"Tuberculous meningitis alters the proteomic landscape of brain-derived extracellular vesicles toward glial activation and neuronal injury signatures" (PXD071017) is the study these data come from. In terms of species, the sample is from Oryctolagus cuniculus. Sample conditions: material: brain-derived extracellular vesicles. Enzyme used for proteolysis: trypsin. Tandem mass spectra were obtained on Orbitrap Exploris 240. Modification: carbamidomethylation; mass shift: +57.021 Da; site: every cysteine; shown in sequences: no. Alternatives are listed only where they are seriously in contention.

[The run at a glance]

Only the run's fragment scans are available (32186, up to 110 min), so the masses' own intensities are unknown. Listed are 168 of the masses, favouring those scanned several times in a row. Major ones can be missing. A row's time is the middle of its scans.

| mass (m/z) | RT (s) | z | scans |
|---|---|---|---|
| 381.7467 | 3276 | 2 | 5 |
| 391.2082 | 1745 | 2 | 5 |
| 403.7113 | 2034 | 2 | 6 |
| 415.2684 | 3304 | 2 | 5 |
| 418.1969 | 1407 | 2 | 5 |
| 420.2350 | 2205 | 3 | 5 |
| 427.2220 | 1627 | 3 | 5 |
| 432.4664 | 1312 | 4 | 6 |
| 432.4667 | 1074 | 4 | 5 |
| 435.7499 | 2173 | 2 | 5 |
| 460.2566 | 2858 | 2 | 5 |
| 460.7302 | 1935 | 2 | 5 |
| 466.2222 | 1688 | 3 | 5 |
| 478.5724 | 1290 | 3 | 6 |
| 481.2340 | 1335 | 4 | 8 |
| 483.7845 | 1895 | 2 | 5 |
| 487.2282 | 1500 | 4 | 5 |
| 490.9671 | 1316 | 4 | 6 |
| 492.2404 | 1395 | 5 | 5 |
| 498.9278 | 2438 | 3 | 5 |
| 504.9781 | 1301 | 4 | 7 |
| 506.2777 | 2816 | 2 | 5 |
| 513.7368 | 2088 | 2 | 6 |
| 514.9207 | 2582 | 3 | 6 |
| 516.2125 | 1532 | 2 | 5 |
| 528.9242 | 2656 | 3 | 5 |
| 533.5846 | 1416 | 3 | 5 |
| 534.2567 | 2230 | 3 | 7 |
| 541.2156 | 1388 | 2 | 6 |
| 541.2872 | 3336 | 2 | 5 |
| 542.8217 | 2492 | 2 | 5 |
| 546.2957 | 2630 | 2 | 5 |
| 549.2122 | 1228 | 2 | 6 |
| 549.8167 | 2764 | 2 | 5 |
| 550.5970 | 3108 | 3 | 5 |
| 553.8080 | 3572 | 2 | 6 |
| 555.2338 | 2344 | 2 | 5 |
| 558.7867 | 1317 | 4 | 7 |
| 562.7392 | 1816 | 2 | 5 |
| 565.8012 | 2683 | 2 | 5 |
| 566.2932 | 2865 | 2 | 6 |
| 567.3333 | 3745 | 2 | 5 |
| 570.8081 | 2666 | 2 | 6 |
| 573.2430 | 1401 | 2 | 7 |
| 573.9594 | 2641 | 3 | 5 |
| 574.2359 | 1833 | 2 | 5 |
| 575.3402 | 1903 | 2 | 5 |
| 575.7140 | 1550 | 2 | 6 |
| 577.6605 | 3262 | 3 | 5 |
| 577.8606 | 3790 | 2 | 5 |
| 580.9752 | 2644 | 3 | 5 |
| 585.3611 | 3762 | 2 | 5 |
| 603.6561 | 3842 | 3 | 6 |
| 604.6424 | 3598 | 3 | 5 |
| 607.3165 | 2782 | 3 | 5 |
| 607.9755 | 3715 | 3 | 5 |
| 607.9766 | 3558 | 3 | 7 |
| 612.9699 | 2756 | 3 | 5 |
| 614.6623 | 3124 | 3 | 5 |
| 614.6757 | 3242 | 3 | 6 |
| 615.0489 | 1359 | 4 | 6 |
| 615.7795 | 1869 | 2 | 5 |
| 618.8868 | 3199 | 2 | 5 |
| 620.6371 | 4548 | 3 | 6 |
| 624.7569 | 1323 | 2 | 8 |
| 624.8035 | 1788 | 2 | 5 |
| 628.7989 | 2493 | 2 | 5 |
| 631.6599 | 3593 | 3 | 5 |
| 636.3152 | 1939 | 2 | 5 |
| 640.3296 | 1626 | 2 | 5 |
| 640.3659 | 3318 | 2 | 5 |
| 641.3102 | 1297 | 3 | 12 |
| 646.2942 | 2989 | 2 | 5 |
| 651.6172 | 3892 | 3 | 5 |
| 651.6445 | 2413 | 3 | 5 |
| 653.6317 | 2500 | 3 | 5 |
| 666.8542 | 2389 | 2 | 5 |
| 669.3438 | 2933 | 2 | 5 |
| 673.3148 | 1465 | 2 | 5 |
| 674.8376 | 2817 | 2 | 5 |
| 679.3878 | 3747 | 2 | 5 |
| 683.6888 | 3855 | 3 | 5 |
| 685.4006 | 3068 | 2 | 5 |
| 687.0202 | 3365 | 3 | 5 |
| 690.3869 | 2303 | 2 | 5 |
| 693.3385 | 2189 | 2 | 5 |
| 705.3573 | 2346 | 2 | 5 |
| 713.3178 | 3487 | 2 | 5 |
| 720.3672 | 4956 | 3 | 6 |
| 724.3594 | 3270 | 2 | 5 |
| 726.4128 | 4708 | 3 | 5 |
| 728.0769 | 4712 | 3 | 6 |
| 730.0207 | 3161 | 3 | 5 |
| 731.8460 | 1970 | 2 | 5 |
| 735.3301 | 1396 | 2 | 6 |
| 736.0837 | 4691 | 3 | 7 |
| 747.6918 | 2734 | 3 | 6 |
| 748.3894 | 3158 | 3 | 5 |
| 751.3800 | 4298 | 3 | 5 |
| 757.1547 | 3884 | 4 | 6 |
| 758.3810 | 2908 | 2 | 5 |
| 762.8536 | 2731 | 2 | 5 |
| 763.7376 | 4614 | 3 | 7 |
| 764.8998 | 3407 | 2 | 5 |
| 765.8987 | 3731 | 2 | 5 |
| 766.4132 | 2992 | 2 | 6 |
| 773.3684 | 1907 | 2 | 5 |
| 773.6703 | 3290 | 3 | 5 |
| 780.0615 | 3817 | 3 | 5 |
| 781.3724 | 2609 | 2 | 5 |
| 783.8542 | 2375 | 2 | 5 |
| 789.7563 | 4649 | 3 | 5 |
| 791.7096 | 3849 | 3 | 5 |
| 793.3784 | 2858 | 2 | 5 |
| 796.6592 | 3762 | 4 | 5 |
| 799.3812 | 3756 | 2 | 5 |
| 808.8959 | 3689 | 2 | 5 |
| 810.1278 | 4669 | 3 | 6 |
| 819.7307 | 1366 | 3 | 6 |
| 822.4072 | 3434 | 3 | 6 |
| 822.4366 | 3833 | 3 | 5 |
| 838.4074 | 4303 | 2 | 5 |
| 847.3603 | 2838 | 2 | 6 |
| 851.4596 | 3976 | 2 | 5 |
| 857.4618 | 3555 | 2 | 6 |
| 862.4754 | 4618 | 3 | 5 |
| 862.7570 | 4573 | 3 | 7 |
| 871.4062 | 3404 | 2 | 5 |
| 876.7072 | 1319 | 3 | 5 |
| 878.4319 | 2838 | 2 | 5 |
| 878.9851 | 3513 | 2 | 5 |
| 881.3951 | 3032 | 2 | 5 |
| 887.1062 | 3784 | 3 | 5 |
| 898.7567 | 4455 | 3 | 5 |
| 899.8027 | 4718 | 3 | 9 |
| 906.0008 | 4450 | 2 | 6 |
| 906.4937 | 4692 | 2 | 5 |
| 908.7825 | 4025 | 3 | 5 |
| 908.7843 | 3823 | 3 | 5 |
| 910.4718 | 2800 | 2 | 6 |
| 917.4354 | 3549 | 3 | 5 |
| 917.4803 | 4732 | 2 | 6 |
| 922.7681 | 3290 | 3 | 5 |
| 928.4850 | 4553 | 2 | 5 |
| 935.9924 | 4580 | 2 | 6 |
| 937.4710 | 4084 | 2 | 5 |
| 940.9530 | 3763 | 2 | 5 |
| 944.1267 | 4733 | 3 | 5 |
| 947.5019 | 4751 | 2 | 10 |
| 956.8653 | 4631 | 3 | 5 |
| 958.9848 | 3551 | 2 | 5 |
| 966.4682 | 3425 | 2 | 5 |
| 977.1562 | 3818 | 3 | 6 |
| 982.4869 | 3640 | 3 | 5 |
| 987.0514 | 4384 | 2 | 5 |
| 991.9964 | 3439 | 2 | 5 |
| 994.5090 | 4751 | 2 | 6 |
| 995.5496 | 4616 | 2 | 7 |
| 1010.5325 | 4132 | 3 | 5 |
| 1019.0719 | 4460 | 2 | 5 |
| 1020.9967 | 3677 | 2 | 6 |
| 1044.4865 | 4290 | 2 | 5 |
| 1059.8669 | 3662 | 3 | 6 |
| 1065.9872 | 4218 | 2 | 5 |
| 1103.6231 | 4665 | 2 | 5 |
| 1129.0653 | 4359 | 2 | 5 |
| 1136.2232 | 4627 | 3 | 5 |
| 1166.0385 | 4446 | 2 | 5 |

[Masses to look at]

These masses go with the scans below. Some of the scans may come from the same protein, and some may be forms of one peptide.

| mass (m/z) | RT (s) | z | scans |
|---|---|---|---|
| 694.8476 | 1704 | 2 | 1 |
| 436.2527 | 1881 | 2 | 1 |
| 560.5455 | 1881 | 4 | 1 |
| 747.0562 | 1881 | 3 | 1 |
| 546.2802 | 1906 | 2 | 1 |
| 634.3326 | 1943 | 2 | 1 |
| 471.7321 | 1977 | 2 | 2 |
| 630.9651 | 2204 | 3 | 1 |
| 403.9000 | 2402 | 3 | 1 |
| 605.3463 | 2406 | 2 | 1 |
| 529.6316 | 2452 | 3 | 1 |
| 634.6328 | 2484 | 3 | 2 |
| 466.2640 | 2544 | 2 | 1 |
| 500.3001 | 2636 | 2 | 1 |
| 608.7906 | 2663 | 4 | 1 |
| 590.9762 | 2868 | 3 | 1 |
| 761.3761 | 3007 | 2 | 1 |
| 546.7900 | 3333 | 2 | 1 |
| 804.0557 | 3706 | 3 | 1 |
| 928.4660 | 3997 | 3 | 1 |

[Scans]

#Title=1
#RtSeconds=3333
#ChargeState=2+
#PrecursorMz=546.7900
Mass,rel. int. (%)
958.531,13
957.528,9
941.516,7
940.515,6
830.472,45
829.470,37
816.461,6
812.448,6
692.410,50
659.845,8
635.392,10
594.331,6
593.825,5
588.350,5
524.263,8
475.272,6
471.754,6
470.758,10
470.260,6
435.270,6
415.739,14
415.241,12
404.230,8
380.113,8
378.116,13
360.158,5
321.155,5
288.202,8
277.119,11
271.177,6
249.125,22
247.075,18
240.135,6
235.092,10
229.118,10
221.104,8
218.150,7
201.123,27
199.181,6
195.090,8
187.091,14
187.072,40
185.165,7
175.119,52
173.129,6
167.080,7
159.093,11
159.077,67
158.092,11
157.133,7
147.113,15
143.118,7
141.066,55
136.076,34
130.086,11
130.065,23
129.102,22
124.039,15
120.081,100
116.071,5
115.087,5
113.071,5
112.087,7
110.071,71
Peak identities: y1+ +K at 147.113 | y2+ +A at 218.150 | y3+ +W at 404.230 | y4+ +A at 475.272 | y5+ +L at 588.350 | y7+ +EV at 816.461 | b2+ +FE at 277.119 | y1-H2O+ at 129.102 | y1-NH3+ at 130.086 | y2-NH3+ at 201.123 | a2+ at 249.125 | F immonium at 120.081 | W immonium at 159.093
First choice: FEEVLAWAK
Assignment confidence: confident, 99%
Source protein: Dystonin (DST, G1T6S4)
Likely co-fragmented peptide: GEMMDLQHGSLFLR (3+, m/z 545.26): y1+ at 175.119 | b2+ at 187.072 | y2+ at 288.202 | y3+ at 435.270 | y5+ at 635.392 | y6+ at 692.410 | y7+ at 829.470 | y8+ at 957.528

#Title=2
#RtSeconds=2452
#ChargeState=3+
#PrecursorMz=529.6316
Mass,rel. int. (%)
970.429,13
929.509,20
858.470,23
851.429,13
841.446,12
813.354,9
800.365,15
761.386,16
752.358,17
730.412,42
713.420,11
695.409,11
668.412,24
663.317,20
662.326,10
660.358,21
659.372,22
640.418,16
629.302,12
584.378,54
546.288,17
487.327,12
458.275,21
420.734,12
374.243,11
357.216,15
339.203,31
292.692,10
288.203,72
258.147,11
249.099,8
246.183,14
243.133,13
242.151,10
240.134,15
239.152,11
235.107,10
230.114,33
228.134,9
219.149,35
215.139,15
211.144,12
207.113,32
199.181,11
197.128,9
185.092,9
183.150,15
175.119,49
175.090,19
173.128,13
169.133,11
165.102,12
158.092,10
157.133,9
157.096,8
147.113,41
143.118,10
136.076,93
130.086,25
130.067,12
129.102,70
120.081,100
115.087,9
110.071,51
Peak identities: y1+ +K at 147.113 | y2+ +V at 246.183 | y3+ +Q at 374.243 | y4+ +L at 487.327 | y5+ +P at 584.378 | y5++ at 292.692 | y6+ +E at 713.420 | y6++ at 357.216 | b6+ at 761.386 | y1-H2O+ at 129.102 | y1-NH3+ at 130.086 | y6-H2O+ at 695.409 | a2+ at 219.149 | internal-PLQ at 339.203 | F immonium at 120.081
First choice: VFQKEEIEPLQVK
Assignment confidence: confident, 99%
Source protein: Dystonin (DST, G1T6S4)

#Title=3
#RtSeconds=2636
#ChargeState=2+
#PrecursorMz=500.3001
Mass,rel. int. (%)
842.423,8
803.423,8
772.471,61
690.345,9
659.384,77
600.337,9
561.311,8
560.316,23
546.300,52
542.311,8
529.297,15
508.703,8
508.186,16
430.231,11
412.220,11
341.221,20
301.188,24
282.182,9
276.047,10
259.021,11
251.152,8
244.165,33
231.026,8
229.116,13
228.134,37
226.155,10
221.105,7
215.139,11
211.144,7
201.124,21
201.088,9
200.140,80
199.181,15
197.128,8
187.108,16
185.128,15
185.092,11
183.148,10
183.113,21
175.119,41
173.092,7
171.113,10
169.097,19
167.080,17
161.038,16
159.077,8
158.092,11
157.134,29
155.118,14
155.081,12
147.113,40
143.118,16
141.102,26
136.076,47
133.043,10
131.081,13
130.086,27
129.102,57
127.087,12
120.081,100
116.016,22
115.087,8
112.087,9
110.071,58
Peak identities: y1+ +R at 175.119 | y5+ at 546.300 | y6+ +I at 659.384 | y7+ +L at 772.471 | b2+ +NL at 228.134 | b3+ +L at 341.221 | y1-NH3+ at 158.092 | a2+ at 200.140 | R-NH3 immonium at 112.087
First choice: NLLISVQGR
Assignment confidence: fairly confident, 95%
Source protein: Dystonin (DST, G1T6S4)

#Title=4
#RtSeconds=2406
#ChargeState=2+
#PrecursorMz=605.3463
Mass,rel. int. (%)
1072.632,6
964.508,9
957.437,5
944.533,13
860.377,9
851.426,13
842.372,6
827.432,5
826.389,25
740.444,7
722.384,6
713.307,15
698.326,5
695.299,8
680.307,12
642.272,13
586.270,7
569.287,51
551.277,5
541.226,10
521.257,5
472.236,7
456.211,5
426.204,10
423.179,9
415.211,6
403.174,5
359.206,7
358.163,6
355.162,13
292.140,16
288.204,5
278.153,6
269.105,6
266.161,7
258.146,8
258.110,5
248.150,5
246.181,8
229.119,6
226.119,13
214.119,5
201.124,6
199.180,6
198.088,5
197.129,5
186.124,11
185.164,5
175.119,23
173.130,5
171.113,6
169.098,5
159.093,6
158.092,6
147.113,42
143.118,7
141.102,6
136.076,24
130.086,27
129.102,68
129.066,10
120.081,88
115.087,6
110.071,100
Peak identities: y1+ +K at 147.113 | y2+ +V at 246.181 | y8+ at 944.533 | y9+ +K at 1072.632 | b2+ +HK at 266.161 | b6+ at 722.384 | b7+ +E at 851.426 | b8+ +L at 964.508 | y1-H2O+ at 129.102 | y1-NH3+ at 130.086 | b2-H2O+ at 248.150 | internal-IDE at 358.163 | H immonium at 110.071
First choice: HKDIIDELVK
Assignment confidence: confident, 99%
Source protein: Dystonin (DST, G1T6S4)
Likely co-fragmented peptide: TPQEADAFMGAEPGHMK (3+, m/z 606.27): y2+ at 278.153 | y3+ at 415.211 | b4+ at 456.211 | y4+ at 472.236 | y5+ at 569.287 | b6+ at 642.272 | y6+ at 698.326 | b7+ at 713.307 | y8+ at 826.389 | b8+ at 860.377

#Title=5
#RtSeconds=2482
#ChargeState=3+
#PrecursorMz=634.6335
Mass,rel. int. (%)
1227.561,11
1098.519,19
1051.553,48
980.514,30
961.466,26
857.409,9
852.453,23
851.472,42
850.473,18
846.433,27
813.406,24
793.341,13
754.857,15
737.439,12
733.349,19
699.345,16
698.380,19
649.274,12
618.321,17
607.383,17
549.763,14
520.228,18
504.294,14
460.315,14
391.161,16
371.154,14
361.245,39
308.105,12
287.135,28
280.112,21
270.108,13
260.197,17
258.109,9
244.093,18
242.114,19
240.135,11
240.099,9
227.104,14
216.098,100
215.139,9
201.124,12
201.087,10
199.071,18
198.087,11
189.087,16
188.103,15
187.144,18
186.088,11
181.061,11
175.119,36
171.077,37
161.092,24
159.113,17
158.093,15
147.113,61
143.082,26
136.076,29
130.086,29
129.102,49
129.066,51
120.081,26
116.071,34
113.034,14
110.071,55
Peak identities: y1+ +R at 175.119 | y5+ at 618.321 | y6+ +D at 733.349 | y7+ +L at 846.433 | y8+ +D at 961.466 | y9+ +H at 1098.519 | y9++ at 549.763 | y10+ +E at 1227.561 | y12++ +GL at 699.345 | y15++ +STQ at 857.409 | b2+ +ST at 189.087 | y1-NH3+ at 158.093 | y13-NH3++ at 754.857 | b2-H2O+ at 171.077 | b3-H2O+ at 258.109 | a2+ at 161.092 | H immonium at 110.071
First choice: STSTQGLEHDLDEVNTR
Assignment confidence: confident, 99%
Source protein: Dystonin (DST, G1T6S4)
Likely co-fragmented peptide: TNAENEFVTIK (2+, m/z 633.32): y1+ at 147.113 | b2+ at 216.098 | y2+ at 260.197 | b3+ at 287.135 | y3+ at 361.245 | y4+ at 460.315 | y5+ at 607.383 | y7+ at 850.473

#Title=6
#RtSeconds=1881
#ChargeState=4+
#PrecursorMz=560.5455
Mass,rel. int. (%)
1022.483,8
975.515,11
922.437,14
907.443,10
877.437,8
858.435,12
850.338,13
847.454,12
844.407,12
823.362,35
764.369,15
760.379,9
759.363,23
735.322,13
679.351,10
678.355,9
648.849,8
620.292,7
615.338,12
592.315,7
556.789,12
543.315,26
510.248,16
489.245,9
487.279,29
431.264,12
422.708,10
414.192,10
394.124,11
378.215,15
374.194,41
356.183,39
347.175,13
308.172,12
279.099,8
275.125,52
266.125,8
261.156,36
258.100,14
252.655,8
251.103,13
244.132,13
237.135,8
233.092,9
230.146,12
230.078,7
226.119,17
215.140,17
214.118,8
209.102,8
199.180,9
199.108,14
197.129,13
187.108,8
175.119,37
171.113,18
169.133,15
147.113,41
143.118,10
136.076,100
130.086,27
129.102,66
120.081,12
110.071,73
Peak identities: y1+ +K at 147.113 | y2+ +N at 261.156 | y4+ +AV at 431.264 | y8+ at 847.454 | y9+ +Q at 975.515 | y10++ +H at 556.789 | y11++ +A at 592.315 | y12++ +L at 648.849 | b2+ +HH at 275.125 | b3+ +V at 374.194 | b4+ +L at 487.279 | b5+ +Q at 615.338 | b5++ at 308.172 | b7+ +ND at 844.407 | b7++ at 422.708 | y1-H2O+ at 129.102 | y1-NH3+ at 130.086 | y2-NH3+ at 244.132 | b3-H2O+ at 356.183 | b7-NH3++ at 414.192 | H immonium at 110.071
First choice: HHVLQNDVLAHQSTVEAVNK
Assignment confidence: confident, 99%
Source protein: Dystonin (DST, G1T6S4)

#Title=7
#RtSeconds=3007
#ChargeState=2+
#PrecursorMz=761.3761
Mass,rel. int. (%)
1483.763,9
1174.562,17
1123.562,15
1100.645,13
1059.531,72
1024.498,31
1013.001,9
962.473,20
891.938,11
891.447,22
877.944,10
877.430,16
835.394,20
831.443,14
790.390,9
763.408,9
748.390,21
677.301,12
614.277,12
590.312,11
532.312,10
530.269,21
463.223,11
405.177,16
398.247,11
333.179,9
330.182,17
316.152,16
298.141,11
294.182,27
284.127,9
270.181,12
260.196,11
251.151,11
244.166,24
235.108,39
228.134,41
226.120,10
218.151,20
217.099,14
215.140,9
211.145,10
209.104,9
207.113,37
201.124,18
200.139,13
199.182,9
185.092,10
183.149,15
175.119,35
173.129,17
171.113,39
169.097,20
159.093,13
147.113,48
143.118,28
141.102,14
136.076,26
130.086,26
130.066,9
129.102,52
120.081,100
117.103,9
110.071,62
Peak identities: y1+ +K at 147.113 | y2+ +A at 218.151 | y5+ +NSI at 532.312 | y8+ +ETE at 891.447 | y9+ +A at 962.473 | y10+ +P at 1059.531 | y10++ at 530.269 | y11+ +D at 1174.562 | b2+ +FS at 235.108 | b4+ +LD at 463.223 | y1-H2O+ at 129.102 | y1-NH3+ at 130.086 | y2-H2O+ at 200.139 | y2-NH3+ at 201.124 | b2-H2O+ at 217.099 | b3-H2O+ at 330.182 | a2+ at 207.113 | internal-DPA at 284.127 | internal-PAE at 298.141 | internal-SLD at 316.152 | F immonium at 120.081
First choice: FSLDPAETENSIAK
Assignment confidence: confident, 99%
Source protein: Dystonin (DST, G1T6S4)
Likely co-fragmented peptide: AVVQVFEGTSGIDAK (2+, m/z 760.90): b2+ at 171.113 | b3+ at 270.181 | y3+ at 333.179 | y6+ at 590.312 | y8+ at 748.390 | y9+ at 877.430 | y10+ at 1024.498 | y11+ at 1123.562

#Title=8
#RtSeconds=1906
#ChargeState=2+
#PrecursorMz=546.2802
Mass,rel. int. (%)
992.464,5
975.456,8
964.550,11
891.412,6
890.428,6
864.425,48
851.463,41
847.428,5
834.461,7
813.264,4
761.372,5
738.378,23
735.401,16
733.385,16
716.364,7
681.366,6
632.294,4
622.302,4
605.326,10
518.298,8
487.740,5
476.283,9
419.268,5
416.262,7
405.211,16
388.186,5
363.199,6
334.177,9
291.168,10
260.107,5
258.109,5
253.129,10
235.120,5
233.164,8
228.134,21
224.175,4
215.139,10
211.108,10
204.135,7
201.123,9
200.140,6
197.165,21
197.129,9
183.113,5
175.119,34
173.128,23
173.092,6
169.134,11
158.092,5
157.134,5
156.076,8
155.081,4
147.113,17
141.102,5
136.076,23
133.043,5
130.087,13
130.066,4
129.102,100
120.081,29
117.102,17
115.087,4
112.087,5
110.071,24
Peak identities: y1+ +R at 175.119 | y3+ +ST at 363.199 | y4+ +L at 476.283 | y5+ +E at 605.326 | y6+ +Q at 733.385 | y7+ +M at 864.425 | b2+ +VQ at 228.134 | y1-NH3+ at 158.092 | y6-NH3+ at 716.364 | y8-NH3+ at 975.456 | y8-H2O++ at 487.740 | b2-NH3+ at 211.108 | a2+ at 200.140 | R-NH3 immonium at 112.087
First choice: VQMQELSTR
Assignment confidence: confident, 99%
Source protein: Dystonin (DST, G1T6S4)
Likely co-fragmented peptide: KILGYINSGK (2+, m/z 546.82): y1+ at 147.113 | y2+ at 204.135 | y3+ at 291.168 | y4+ at 405.211 | y7+ at 738.378 | y8+ at 851.463 | y9+ at 964.550

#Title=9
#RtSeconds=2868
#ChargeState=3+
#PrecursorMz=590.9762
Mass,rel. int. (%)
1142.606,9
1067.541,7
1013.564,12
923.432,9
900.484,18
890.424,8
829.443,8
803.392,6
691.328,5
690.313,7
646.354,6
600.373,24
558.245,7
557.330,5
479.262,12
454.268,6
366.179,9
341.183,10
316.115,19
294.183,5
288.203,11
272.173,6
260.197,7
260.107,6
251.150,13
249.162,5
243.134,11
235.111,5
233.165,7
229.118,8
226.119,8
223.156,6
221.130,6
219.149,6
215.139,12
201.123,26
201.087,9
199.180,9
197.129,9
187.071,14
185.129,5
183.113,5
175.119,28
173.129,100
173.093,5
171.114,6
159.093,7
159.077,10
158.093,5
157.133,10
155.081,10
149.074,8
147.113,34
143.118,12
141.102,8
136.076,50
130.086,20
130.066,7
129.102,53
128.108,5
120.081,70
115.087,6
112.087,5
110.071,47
Peak identities: y1+ +K at 147.113 | y2+ +I at 260.197 | y5+ +PDK at 600.373 | y7+ +ND at 829.443 | y8+ +A at 900.484 | y9+ +I at 1013.564 | y10+ +E at 1142.606 | b2+ +SL at 201.123 | y1-H2O+ at 129.102 | y1-NH3+ at 130.086 | b2-H2O+ at 183.113 | a2+ at 173.129 | internal-DAE at 316.115 | internal-PDK at 341.183 | internal-PDKI at 454.268
First choice: SLDAELEIANDPDKIK
Assignment confidence: confident, 99%
Source protein: Dystonin (DST, G1T6S4)

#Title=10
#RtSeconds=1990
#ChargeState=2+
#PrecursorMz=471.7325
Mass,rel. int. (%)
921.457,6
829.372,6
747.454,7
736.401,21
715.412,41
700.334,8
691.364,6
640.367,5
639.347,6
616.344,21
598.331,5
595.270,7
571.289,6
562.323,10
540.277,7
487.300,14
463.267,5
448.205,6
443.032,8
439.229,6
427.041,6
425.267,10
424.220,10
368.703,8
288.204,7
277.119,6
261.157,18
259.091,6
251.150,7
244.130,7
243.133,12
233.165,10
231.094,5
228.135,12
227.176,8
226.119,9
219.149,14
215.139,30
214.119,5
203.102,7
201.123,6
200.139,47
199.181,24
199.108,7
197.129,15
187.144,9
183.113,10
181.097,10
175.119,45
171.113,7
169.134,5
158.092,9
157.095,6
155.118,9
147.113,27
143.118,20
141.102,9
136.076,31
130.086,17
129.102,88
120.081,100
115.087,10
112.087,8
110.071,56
Peak identities: y1+ +K at 147.113 | y2+ +N at 261.157 | y3+ +Y at 424.220 | y4+ +F at 571.289 | y5+ +E at 700.334 | y6+ +E at 829.372 | b2+ +LE at 243.133 | y1-H2O+ at 129.102 | y1-NH3+ at 130.086 | y2-NH3+ at 244.130 | a2+ at 215.139 | F immonium at 120.081 | Y immonium at 136.076
First choice: LEEFYNK
Assignment confidence: confident, 99%
Source protein: Dystonin (DST, G1T6S4)

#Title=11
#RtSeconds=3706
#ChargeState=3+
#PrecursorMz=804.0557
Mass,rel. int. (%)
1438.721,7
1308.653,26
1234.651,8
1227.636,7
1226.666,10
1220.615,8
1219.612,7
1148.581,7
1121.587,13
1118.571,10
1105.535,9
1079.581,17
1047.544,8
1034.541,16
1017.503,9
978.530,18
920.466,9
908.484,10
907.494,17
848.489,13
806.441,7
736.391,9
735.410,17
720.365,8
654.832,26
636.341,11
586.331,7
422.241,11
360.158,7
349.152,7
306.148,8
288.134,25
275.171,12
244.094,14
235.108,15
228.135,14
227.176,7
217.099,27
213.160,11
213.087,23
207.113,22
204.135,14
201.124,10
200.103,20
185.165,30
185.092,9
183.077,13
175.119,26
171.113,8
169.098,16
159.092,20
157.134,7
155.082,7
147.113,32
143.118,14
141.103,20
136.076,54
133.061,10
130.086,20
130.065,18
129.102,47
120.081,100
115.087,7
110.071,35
Peak identities: y1+ +K at 147.113 | y8+ at 1034.541 | y9+ +S at 1121.587 | y19++ at 1105.535 | b2+ +AQ at 200.103 | y1-H2O+ at 129.102 | y1-NH3+ at 130.086 | b2-NH3+ at 183.077 | F immonium at 120.081 | W immonium at 159.092
First choice: AQQFDQAADAELSWITETEKK via the M+1 peak
Assignment confidence: fairly confident, 90%
Source protein: Dystonin (DST, G1T6S4)

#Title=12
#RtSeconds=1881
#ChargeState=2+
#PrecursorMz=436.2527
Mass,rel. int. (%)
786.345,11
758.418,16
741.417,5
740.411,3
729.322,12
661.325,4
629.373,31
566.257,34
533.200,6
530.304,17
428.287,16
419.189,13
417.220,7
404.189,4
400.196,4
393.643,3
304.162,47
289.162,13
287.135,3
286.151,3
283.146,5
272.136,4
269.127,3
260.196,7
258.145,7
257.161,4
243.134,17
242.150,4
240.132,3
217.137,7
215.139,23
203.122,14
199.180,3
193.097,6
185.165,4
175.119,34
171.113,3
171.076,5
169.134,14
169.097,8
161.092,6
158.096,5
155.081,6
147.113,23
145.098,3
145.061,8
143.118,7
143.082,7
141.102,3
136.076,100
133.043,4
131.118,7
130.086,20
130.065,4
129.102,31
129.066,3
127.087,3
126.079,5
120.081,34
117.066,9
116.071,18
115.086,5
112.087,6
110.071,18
Peak identities: y1+ +R at 175.119 | y3+ +NQ at 417.220 | y4+ +L at 530.304 | y5+ +V at 629.373 | y6+ +E at 758.418 | b2+ +LE at 243.134 | y2-NH3+ at 286.151 | y3-NH3+ at 400.196 | y6-H2O+ at 740.411 | a2+ at 215.139 | R-NH3 immonium at 112.087
First choice: LEVLNQR
Assignment confidence: confident, 99%
Source protein: Dystonin (DST, G1T6S4)
Likely co-fragmented peptide: SGYFDER (2+, m/z 437.19): b2+ at 145.061 | y2+ at 304.162 | y3+ at 419.189 | y4+ at 566.257 | y5+ at 729.322 | y6+ at 786.345

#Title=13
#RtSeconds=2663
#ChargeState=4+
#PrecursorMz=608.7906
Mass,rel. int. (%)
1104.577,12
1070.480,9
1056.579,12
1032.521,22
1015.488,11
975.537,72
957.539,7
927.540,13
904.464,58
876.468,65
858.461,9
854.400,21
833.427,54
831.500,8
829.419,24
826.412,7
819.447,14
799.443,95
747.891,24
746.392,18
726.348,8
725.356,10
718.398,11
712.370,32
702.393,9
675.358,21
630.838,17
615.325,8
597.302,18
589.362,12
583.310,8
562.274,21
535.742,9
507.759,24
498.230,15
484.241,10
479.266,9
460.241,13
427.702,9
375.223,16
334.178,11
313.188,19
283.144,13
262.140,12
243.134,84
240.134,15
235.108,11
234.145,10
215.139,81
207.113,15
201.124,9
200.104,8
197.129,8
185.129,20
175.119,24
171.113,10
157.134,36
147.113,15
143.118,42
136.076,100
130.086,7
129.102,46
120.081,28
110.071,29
Peak identities: -
First choice: no reliable match

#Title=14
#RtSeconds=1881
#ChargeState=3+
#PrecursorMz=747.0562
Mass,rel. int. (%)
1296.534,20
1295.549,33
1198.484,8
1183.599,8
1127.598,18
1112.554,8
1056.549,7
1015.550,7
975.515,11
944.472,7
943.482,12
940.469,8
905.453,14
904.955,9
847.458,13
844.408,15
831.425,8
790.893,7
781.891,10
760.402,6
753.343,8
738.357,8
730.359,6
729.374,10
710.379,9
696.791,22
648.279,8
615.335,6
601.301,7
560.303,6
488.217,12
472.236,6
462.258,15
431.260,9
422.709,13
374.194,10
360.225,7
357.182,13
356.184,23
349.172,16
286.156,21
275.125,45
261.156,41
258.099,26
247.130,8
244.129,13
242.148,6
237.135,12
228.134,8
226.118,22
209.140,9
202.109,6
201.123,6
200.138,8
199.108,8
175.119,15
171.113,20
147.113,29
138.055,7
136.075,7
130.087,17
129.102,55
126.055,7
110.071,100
The same neutral mass as scan 6, in a different charge state and at about the same time. Recurring here: that scan's b5+, b7+, b7++, y1+, y2+, y4+, y8+ and y9+.
Peak identities: y1+ +K at 147.113 | y2+ +N at 261.156 | y3+ +V at 360.225 | y4+ +A at 431.260 | y5+ +E at 560.303 | y8+ +STV at 847.458 | y9+ +Q at 975.515 | y10+ +H at 1112.554 | y11+ +A at 1183.599 | b2+ +HH at 275.125 | b3+ +V at 374.194 | b5+ +LQ at 615.335 | b6+ +N at 729.374 | b7+ +D at 844.408 | b7++ at 422.709 | b8+ +V at 943.482 | b8++ at 472.236 | b9+ +L at 1056.549 | b10+ +A at 1127.598 | b14++ at 790.893 | b16++ +VE at 904.955 | b17++ +A at 940.469 | y1-H2O+ at 129.102 | y1-NH3+ at 130.087 | y2-NH3+ at 244.129 | b3-H2O+ at 356.184 | b14-H2O++ at 781.891 | b15-H2O++ at 831.425 | a2+ at 247.130 | internal-AV at 171.113 | internal-TV at 201.123 | internal-HV-CO at 209.140 | internal-HV at 237.135 | internal-LQ at 242.148 | H immonium at 110.071 | b16++ isotope at 905.453
First choice: HHVLQNDVLAHQSTVEAVNK
Assignment confidence: confident, 99%
Source protein: Dystonin (DST, G1T6S4)

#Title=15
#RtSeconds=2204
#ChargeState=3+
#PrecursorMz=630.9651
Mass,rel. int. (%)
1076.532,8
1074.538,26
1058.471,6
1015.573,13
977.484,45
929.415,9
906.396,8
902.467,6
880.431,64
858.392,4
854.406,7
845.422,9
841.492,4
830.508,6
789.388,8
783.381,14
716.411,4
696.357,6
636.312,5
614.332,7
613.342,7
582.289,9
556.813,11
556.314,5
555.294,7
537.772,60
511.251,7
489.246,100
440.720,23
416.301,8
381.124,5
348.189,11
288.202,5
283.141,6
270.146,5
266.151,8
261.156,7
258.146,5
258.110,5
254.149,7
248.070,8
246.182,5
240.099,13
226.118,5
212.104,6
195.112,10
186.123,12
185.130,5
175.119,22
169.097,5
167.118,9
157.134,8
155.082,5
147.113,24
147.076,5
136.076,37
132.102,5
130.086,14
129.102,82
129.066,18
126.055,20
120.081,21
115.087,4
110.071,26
Peak identities: y1+ +K at 147.113 | y2+ +N at 261.156 | y3+ +S at 348.189 | y4+ +Y at 511.251 | y5+ +A at 582.289 | y8+ +GSQ at 854.406 | b2+ +EQ at 258.110 | y1-H2O+ at 129.102 | y1-NH3+ at 130.086 | b2-H2O+ at 240.099 | b8-H2O+ at 906.396 | H immonium at 110.071 | Y immonium at 136.076
First choice: EQLDVHDSLGSQAYSNK
Assignment confidence: fairly confident, 90%
Source protein: Dystonin (DST, G1T6S4)
Likely co-fragmented peptide: GKPPPSFSWTR (2+, m/z 630.33): y1+ at 175.119 | b2+ at 186.123 | y6+ at 783.381 | y7+ at 880.431 | y8+ at 977.484 | y9+ at 1074.538

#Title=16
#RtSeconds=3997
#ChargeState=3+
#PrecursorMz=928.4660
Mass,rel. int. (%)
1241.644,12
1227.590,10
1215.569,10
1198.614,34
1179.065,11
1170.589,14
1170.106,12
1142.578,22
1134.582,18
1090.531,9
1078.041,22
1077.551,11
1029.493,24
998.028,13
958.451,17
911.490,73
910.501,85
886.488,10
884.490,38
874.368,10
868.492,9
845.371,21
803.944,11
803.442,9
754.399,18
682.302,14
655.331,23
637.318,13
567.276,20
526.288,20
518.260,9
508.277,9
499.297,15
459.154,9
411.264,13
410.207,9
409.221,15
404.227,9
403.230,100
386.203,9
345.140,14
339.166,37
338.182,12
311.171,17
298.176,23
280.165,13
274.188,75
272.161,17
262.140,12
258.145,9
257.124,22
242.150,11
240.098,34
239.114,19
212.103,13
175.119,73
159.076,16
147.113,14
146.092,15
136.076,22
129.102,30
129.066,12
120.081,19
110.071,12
Peak identities: y1+ +K at 147.113 | y2+ +D at 262.140 | y10+ at 1090.531 | y11+ +H at 1227.590 | b2+ +GT at 159.076 | b4+ +AD at 345.140 | y1-H2O+ at 129.102 | b3-H2O+ at 212.103 | H immonium at 110.071
First choice: GTADVLLQAETLVQDHGTLSQQVDDK via the M+2 peak
Assignment confidence: doubtful, 25%
Could also be: GTADVLLQAETLVQ[Deamidated]DHGTLSQQVDDK via the M+1 peak (doubtful, 20%); GTADVLLQ[Deamidated]AETLVQDHGTLSQQVDDK via the M+1 peak (doubtful, 15%)
The extra dalton could be deamidation or an isotope peak.
Source protein: Dystonin (DST, G1T6S4), if the peptide is right

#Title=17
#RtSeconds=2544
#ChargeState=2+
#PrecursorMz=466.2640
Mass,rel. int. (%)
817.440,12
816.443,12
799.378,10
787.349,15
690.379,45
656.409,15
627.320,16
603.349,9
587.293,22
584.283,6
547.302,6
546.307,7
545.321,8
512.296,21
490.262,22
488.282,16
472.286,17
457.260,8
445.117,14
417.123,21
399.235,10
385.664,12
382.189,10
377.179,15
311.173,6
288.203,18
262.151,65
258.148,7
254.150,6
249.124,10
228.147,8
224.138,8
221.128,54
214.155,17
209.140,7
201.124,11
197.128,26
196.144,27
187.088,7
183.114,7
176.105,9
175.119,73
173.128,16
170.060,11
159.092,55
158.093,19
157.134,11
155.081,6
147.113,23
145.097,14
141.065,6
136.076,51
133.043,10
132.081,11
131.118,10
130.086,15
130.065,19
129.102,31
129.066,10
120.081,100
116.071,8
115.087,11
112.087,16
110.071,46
Peak identities: y1+ +R at 175.119 | y2+ +S at 262.151 | y3+ +D at 377.179 | y4+ +L at 490.262 | y5+ +L at 603.349 | y6+ +S at 690.379 | y1-NH3+ at 158.093 | b2-H2O+ at 224.138 | b3-H2O+ at 311.173 | a2+ at 214.155 | precursor-H2O++ at 457.260 | R-NH3 immonium at 112.087
First choice: QLSLLDSR
Assignment confidence: confident, 99%
Source protein: Dystonin (DST, G1T6S4)

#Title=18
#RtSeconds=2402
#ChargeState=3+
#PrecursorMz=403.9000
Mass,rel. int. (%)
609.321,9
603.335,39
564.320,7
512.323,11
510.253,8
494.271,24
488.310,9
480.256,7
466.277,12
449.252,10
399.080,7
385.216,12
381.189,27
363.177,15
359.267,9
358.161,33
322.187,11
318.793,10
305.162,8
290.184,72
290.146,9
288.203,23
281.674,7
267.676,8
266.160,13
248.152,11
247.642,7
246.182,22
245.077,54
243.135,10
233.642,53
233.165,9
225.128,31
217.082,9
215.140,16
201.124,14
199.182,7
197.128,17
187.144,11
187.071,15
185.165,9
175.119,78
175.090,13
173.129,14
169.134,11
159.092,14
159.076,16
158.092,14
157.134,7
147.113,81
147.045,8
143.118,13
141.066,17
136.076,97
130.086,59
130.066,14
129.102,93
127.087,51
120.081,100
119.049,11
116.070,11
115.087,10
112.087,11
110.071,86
The same neutral mass as scan 4, at another charge and at about the same time. Shared peaks include that scan's b2+, y1+ and y2+.
Peak identities: y1+ +K at 147.113 | y2+ +V at 246.182 | y3+ +L at 359.267 | y4+ +E at 488.310 | y5+ +D at 603.335 | b2+ +HK at 266.160 | b3+ +D at 381.189 | b4+ +I at 494.271 | b4++ at 247.642 | y1-H2O+ at 129.102 | y1-NH3+ at 130.086 | b2-H2O+ at 248.152 | b3-H2O+ at 363.177 | a4+ at 466.277 | internal-IDE at 358.161 | H immonium at 110.071
First choice: HKDIIDELVK
Assignment confidence: confident, 99%
Source protein: Dystonin (DST, G1T6S4)

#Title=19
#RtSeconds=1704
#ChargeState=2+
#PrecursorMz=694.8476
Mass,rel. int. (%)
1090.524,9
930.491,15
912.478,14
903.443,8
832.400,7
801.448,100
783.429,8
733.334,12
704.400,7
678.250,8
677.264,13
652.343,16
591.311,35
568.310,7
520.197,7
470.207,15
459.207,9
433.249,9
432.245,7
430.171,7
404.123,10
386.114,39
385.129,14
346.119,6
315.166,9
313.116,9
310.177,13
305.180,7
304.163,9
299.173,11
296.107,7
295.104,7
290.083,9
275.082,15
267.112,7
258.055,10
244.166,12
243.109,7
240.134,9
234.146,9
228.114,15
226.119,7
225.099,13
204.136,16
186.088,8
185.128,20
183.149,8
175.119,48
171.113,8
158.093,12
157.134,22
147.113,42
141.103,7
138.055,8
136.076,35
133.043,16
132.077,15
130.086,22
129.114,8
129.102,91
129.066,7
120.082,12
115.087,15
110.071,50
Peak identities: y1+ +K at 147.113 | y2+ +S at 234.146 | y3+ +A at 305.180 | y6+ +GTQ at 591.311 | y7+ +I at 704.400 | y8+ +P at 801.448 | y9+ +E at 930.491 | y10+ +C at 1090.524 | b2+ +LA at 185.128 | b3+ +N at 299.173 | b4+ +C at 459.207 | y1-H2O+ at 129.102 | y1-NH3+ at 130.086 | y8-H2O+ at 783.429 | y9-H2O+ at 912.478 | a2+ at 157.134 | internal-ANC at 346.119 | internal-NCE-H2O at 386.114 | internal-NCE at 404.123 | internal-PIGTQA at 568.310 | C(cam) immonium at 133.043
First choice: LANCEPIGTQASK
Assignment confidence: confident, 99%
Source protein: Dystonin (DST, G1T6S4)

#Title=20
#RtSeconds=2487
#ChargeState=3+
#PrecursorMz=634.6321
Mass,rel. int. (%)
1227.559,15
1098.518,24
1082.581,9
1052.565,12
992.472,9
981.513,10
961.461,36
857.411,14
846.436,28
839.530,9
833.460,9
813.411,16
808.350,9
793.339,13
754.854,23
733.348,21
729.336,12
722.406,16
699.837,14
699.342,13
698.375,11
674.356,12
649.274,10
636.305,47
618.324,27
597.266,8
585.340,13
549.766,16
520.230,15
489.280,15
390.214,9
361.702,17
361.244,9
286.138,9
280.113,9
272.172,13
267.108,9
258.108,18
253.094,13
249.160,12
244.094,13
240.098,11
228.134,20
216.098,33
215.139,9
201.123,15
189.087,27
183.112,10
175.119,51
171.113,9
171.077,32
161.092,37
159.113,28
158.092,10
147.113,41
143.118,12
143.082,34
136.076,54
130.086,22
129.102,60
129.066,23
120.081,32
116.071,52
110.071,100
The same precursor as scan 5 and at about the same time. Shared peaks include scan 5's y6+, y7+, y8+, y9+, y9++, y10+, y12++ and y15++.
Peak identities: y1+ +R at 175.119 | y3+ +NT at 390.214 | y4+ +V at 489.280 | y5+ +E at 618.324 | y6+ +D at 733.348 | y7+ +L at 846.436 | y8+ +D at 961.461 | y9+ +H at 1098.518 | y9++ at 549.766 | y10+ +E at 1227.559 | y12++ +GL at 699.342 | y15++ +STQ at 857.411 | b2+ +ST at 189.087 | y1-NH3+ at 158.092 | y13-NH3++ at 754.854 | b2-H2O+ at 171.077 | b3-H2O+ at 258.108 | b10-NH3++ at 520.230 | a2+ at 161.092 | H immonium at 110.071
First choice: STSTQGLEHDLDEVNTR
Assignment confidence: confident, 99%
Source protein: Dystonin (DST, G1T6S4)

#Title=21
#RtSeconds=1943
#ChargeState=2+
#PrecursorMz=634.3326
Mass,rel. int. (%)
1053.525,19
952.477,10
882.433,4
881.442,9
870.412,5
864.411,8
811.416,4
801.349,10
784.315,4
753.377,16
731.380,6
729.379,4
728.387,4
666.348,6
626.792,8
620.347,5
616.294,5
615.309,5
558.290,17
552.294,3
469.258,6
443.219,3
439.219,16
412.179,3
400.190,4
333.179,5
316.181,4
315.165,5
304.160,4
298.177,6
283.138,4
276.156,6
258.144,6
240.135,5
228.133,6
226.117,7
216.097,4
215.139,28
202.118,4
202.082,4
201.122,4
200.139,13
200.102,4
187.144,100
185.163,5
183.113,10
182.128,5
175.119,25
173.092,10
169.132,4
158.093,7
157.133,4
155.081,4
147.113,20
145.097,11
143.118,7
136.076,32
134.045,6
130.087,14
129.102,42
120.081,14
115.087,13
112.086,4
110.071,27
Peak identities: y1+ +K at 147.113 | y2+ +E at 276.156 | y3+ +Y at 439.219 | y4+ +I at 552.294 | y5+ +N at 666.348 | y6+ +S at 753.377 | y7+ +Q at 881.442 | y8+ +A at 952.477 | y9+ +T at 1053.525 | b2+ +TL at 215.139 | b3+ +T at 316.181 | y1-H2O+ at 129.102 | y1-NH3+ at 130.087 | y2-H2O+ at 258.144 | y7-NH3+ at 864.411 | b3-H2O+ at 298.177 | b8-H2O+ at 811.416 | a2+ at 187.144 | internal-TA-CO at 145.097 | internal-TA-H2O at 155.081 | internal-TA at 173.092 | internal-AQ at 200.102 | internal-NI-CO at 200.139 | internal-SN at 202.082 | internal-QS at 216.097 | internal-NI at 228.133 | internal-SNI at 315.165 | Y immonium at 136.076
First choice: TLTAQSNIYEK
Assignment confidence: confident, 99%
Source protein: Dystonin (DST, G1T6S4)

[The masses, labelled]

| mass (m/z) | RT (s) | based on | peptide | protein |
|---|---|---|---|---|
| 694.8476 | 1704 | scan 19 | LANCEPIGTQASK | DST |
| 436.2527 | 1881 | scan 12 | LEVLNQR | DST |
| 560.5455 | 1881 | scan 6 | HHVLQNDVLAHQSTVEAVNK | DST |
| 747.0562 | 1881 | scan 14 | HHVLQNDVLAHQSTVEAVNK | DST |
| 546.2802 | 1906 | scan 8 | VQMQELSTR | DST |
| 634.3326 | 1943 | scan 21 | TLTAQSNIYEK | DST |
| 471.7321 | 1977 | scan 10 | LEEFYNK | DST |
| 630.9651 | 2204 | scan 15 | EQLDVHDSLGSQAYSNK | DST |
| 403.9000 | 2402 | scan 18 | HKDIIDELVK | DST |
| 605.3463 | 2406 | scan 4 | HKDIIDELVK | DST |
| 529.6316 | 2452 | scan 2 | VFQKEEIEPLQVK | DST |
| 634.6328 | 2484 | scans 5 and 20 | STSTQGLEHDLDEVNTR | DST |
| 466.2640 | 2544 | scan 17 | QLSLLDSR | DST |
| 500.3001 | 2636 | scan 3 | NLLISVQGR | DST |
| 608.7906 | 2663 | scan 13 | unassigned | - |
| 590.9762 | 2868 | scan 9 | SLDAELEIANDPDKIK | DST |
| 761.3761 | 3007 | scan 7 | FSLDPAETENSIAK | DST |
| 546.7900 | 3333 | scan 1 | FEEVLAWAK | DST |
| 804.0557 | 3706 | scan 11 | AQQFDQAADAELSWITETEKK via the M+1 peak | DST |
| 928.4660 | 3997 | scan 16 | GTADVLLQAETLVQDHGTLSQQVDDK via the M+2 peak (only a guess) | DST, if the peptide is right |

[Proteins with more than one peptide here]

- Scans 1, 2, 3, 4, 5, 6, 7, 8, 9, 10, 11, 12, 14, 15, 17, 18, 19, 20 and 21: 16 peptides of Dystonin (DST, G1T6S4). These scans cover residues 2854-2864, 2942-2955, 3042-3058, 3242-3248, 3285-3297, 3315-3331, 3433-3440, 3483-3495, 3789-3809, 3840-3849, 4379-4398, 4419-4425, 4635-4643, 4685-4700, 4853-4861 and 4970-4978 of its 5538 residues. Scan 16 may belong here too.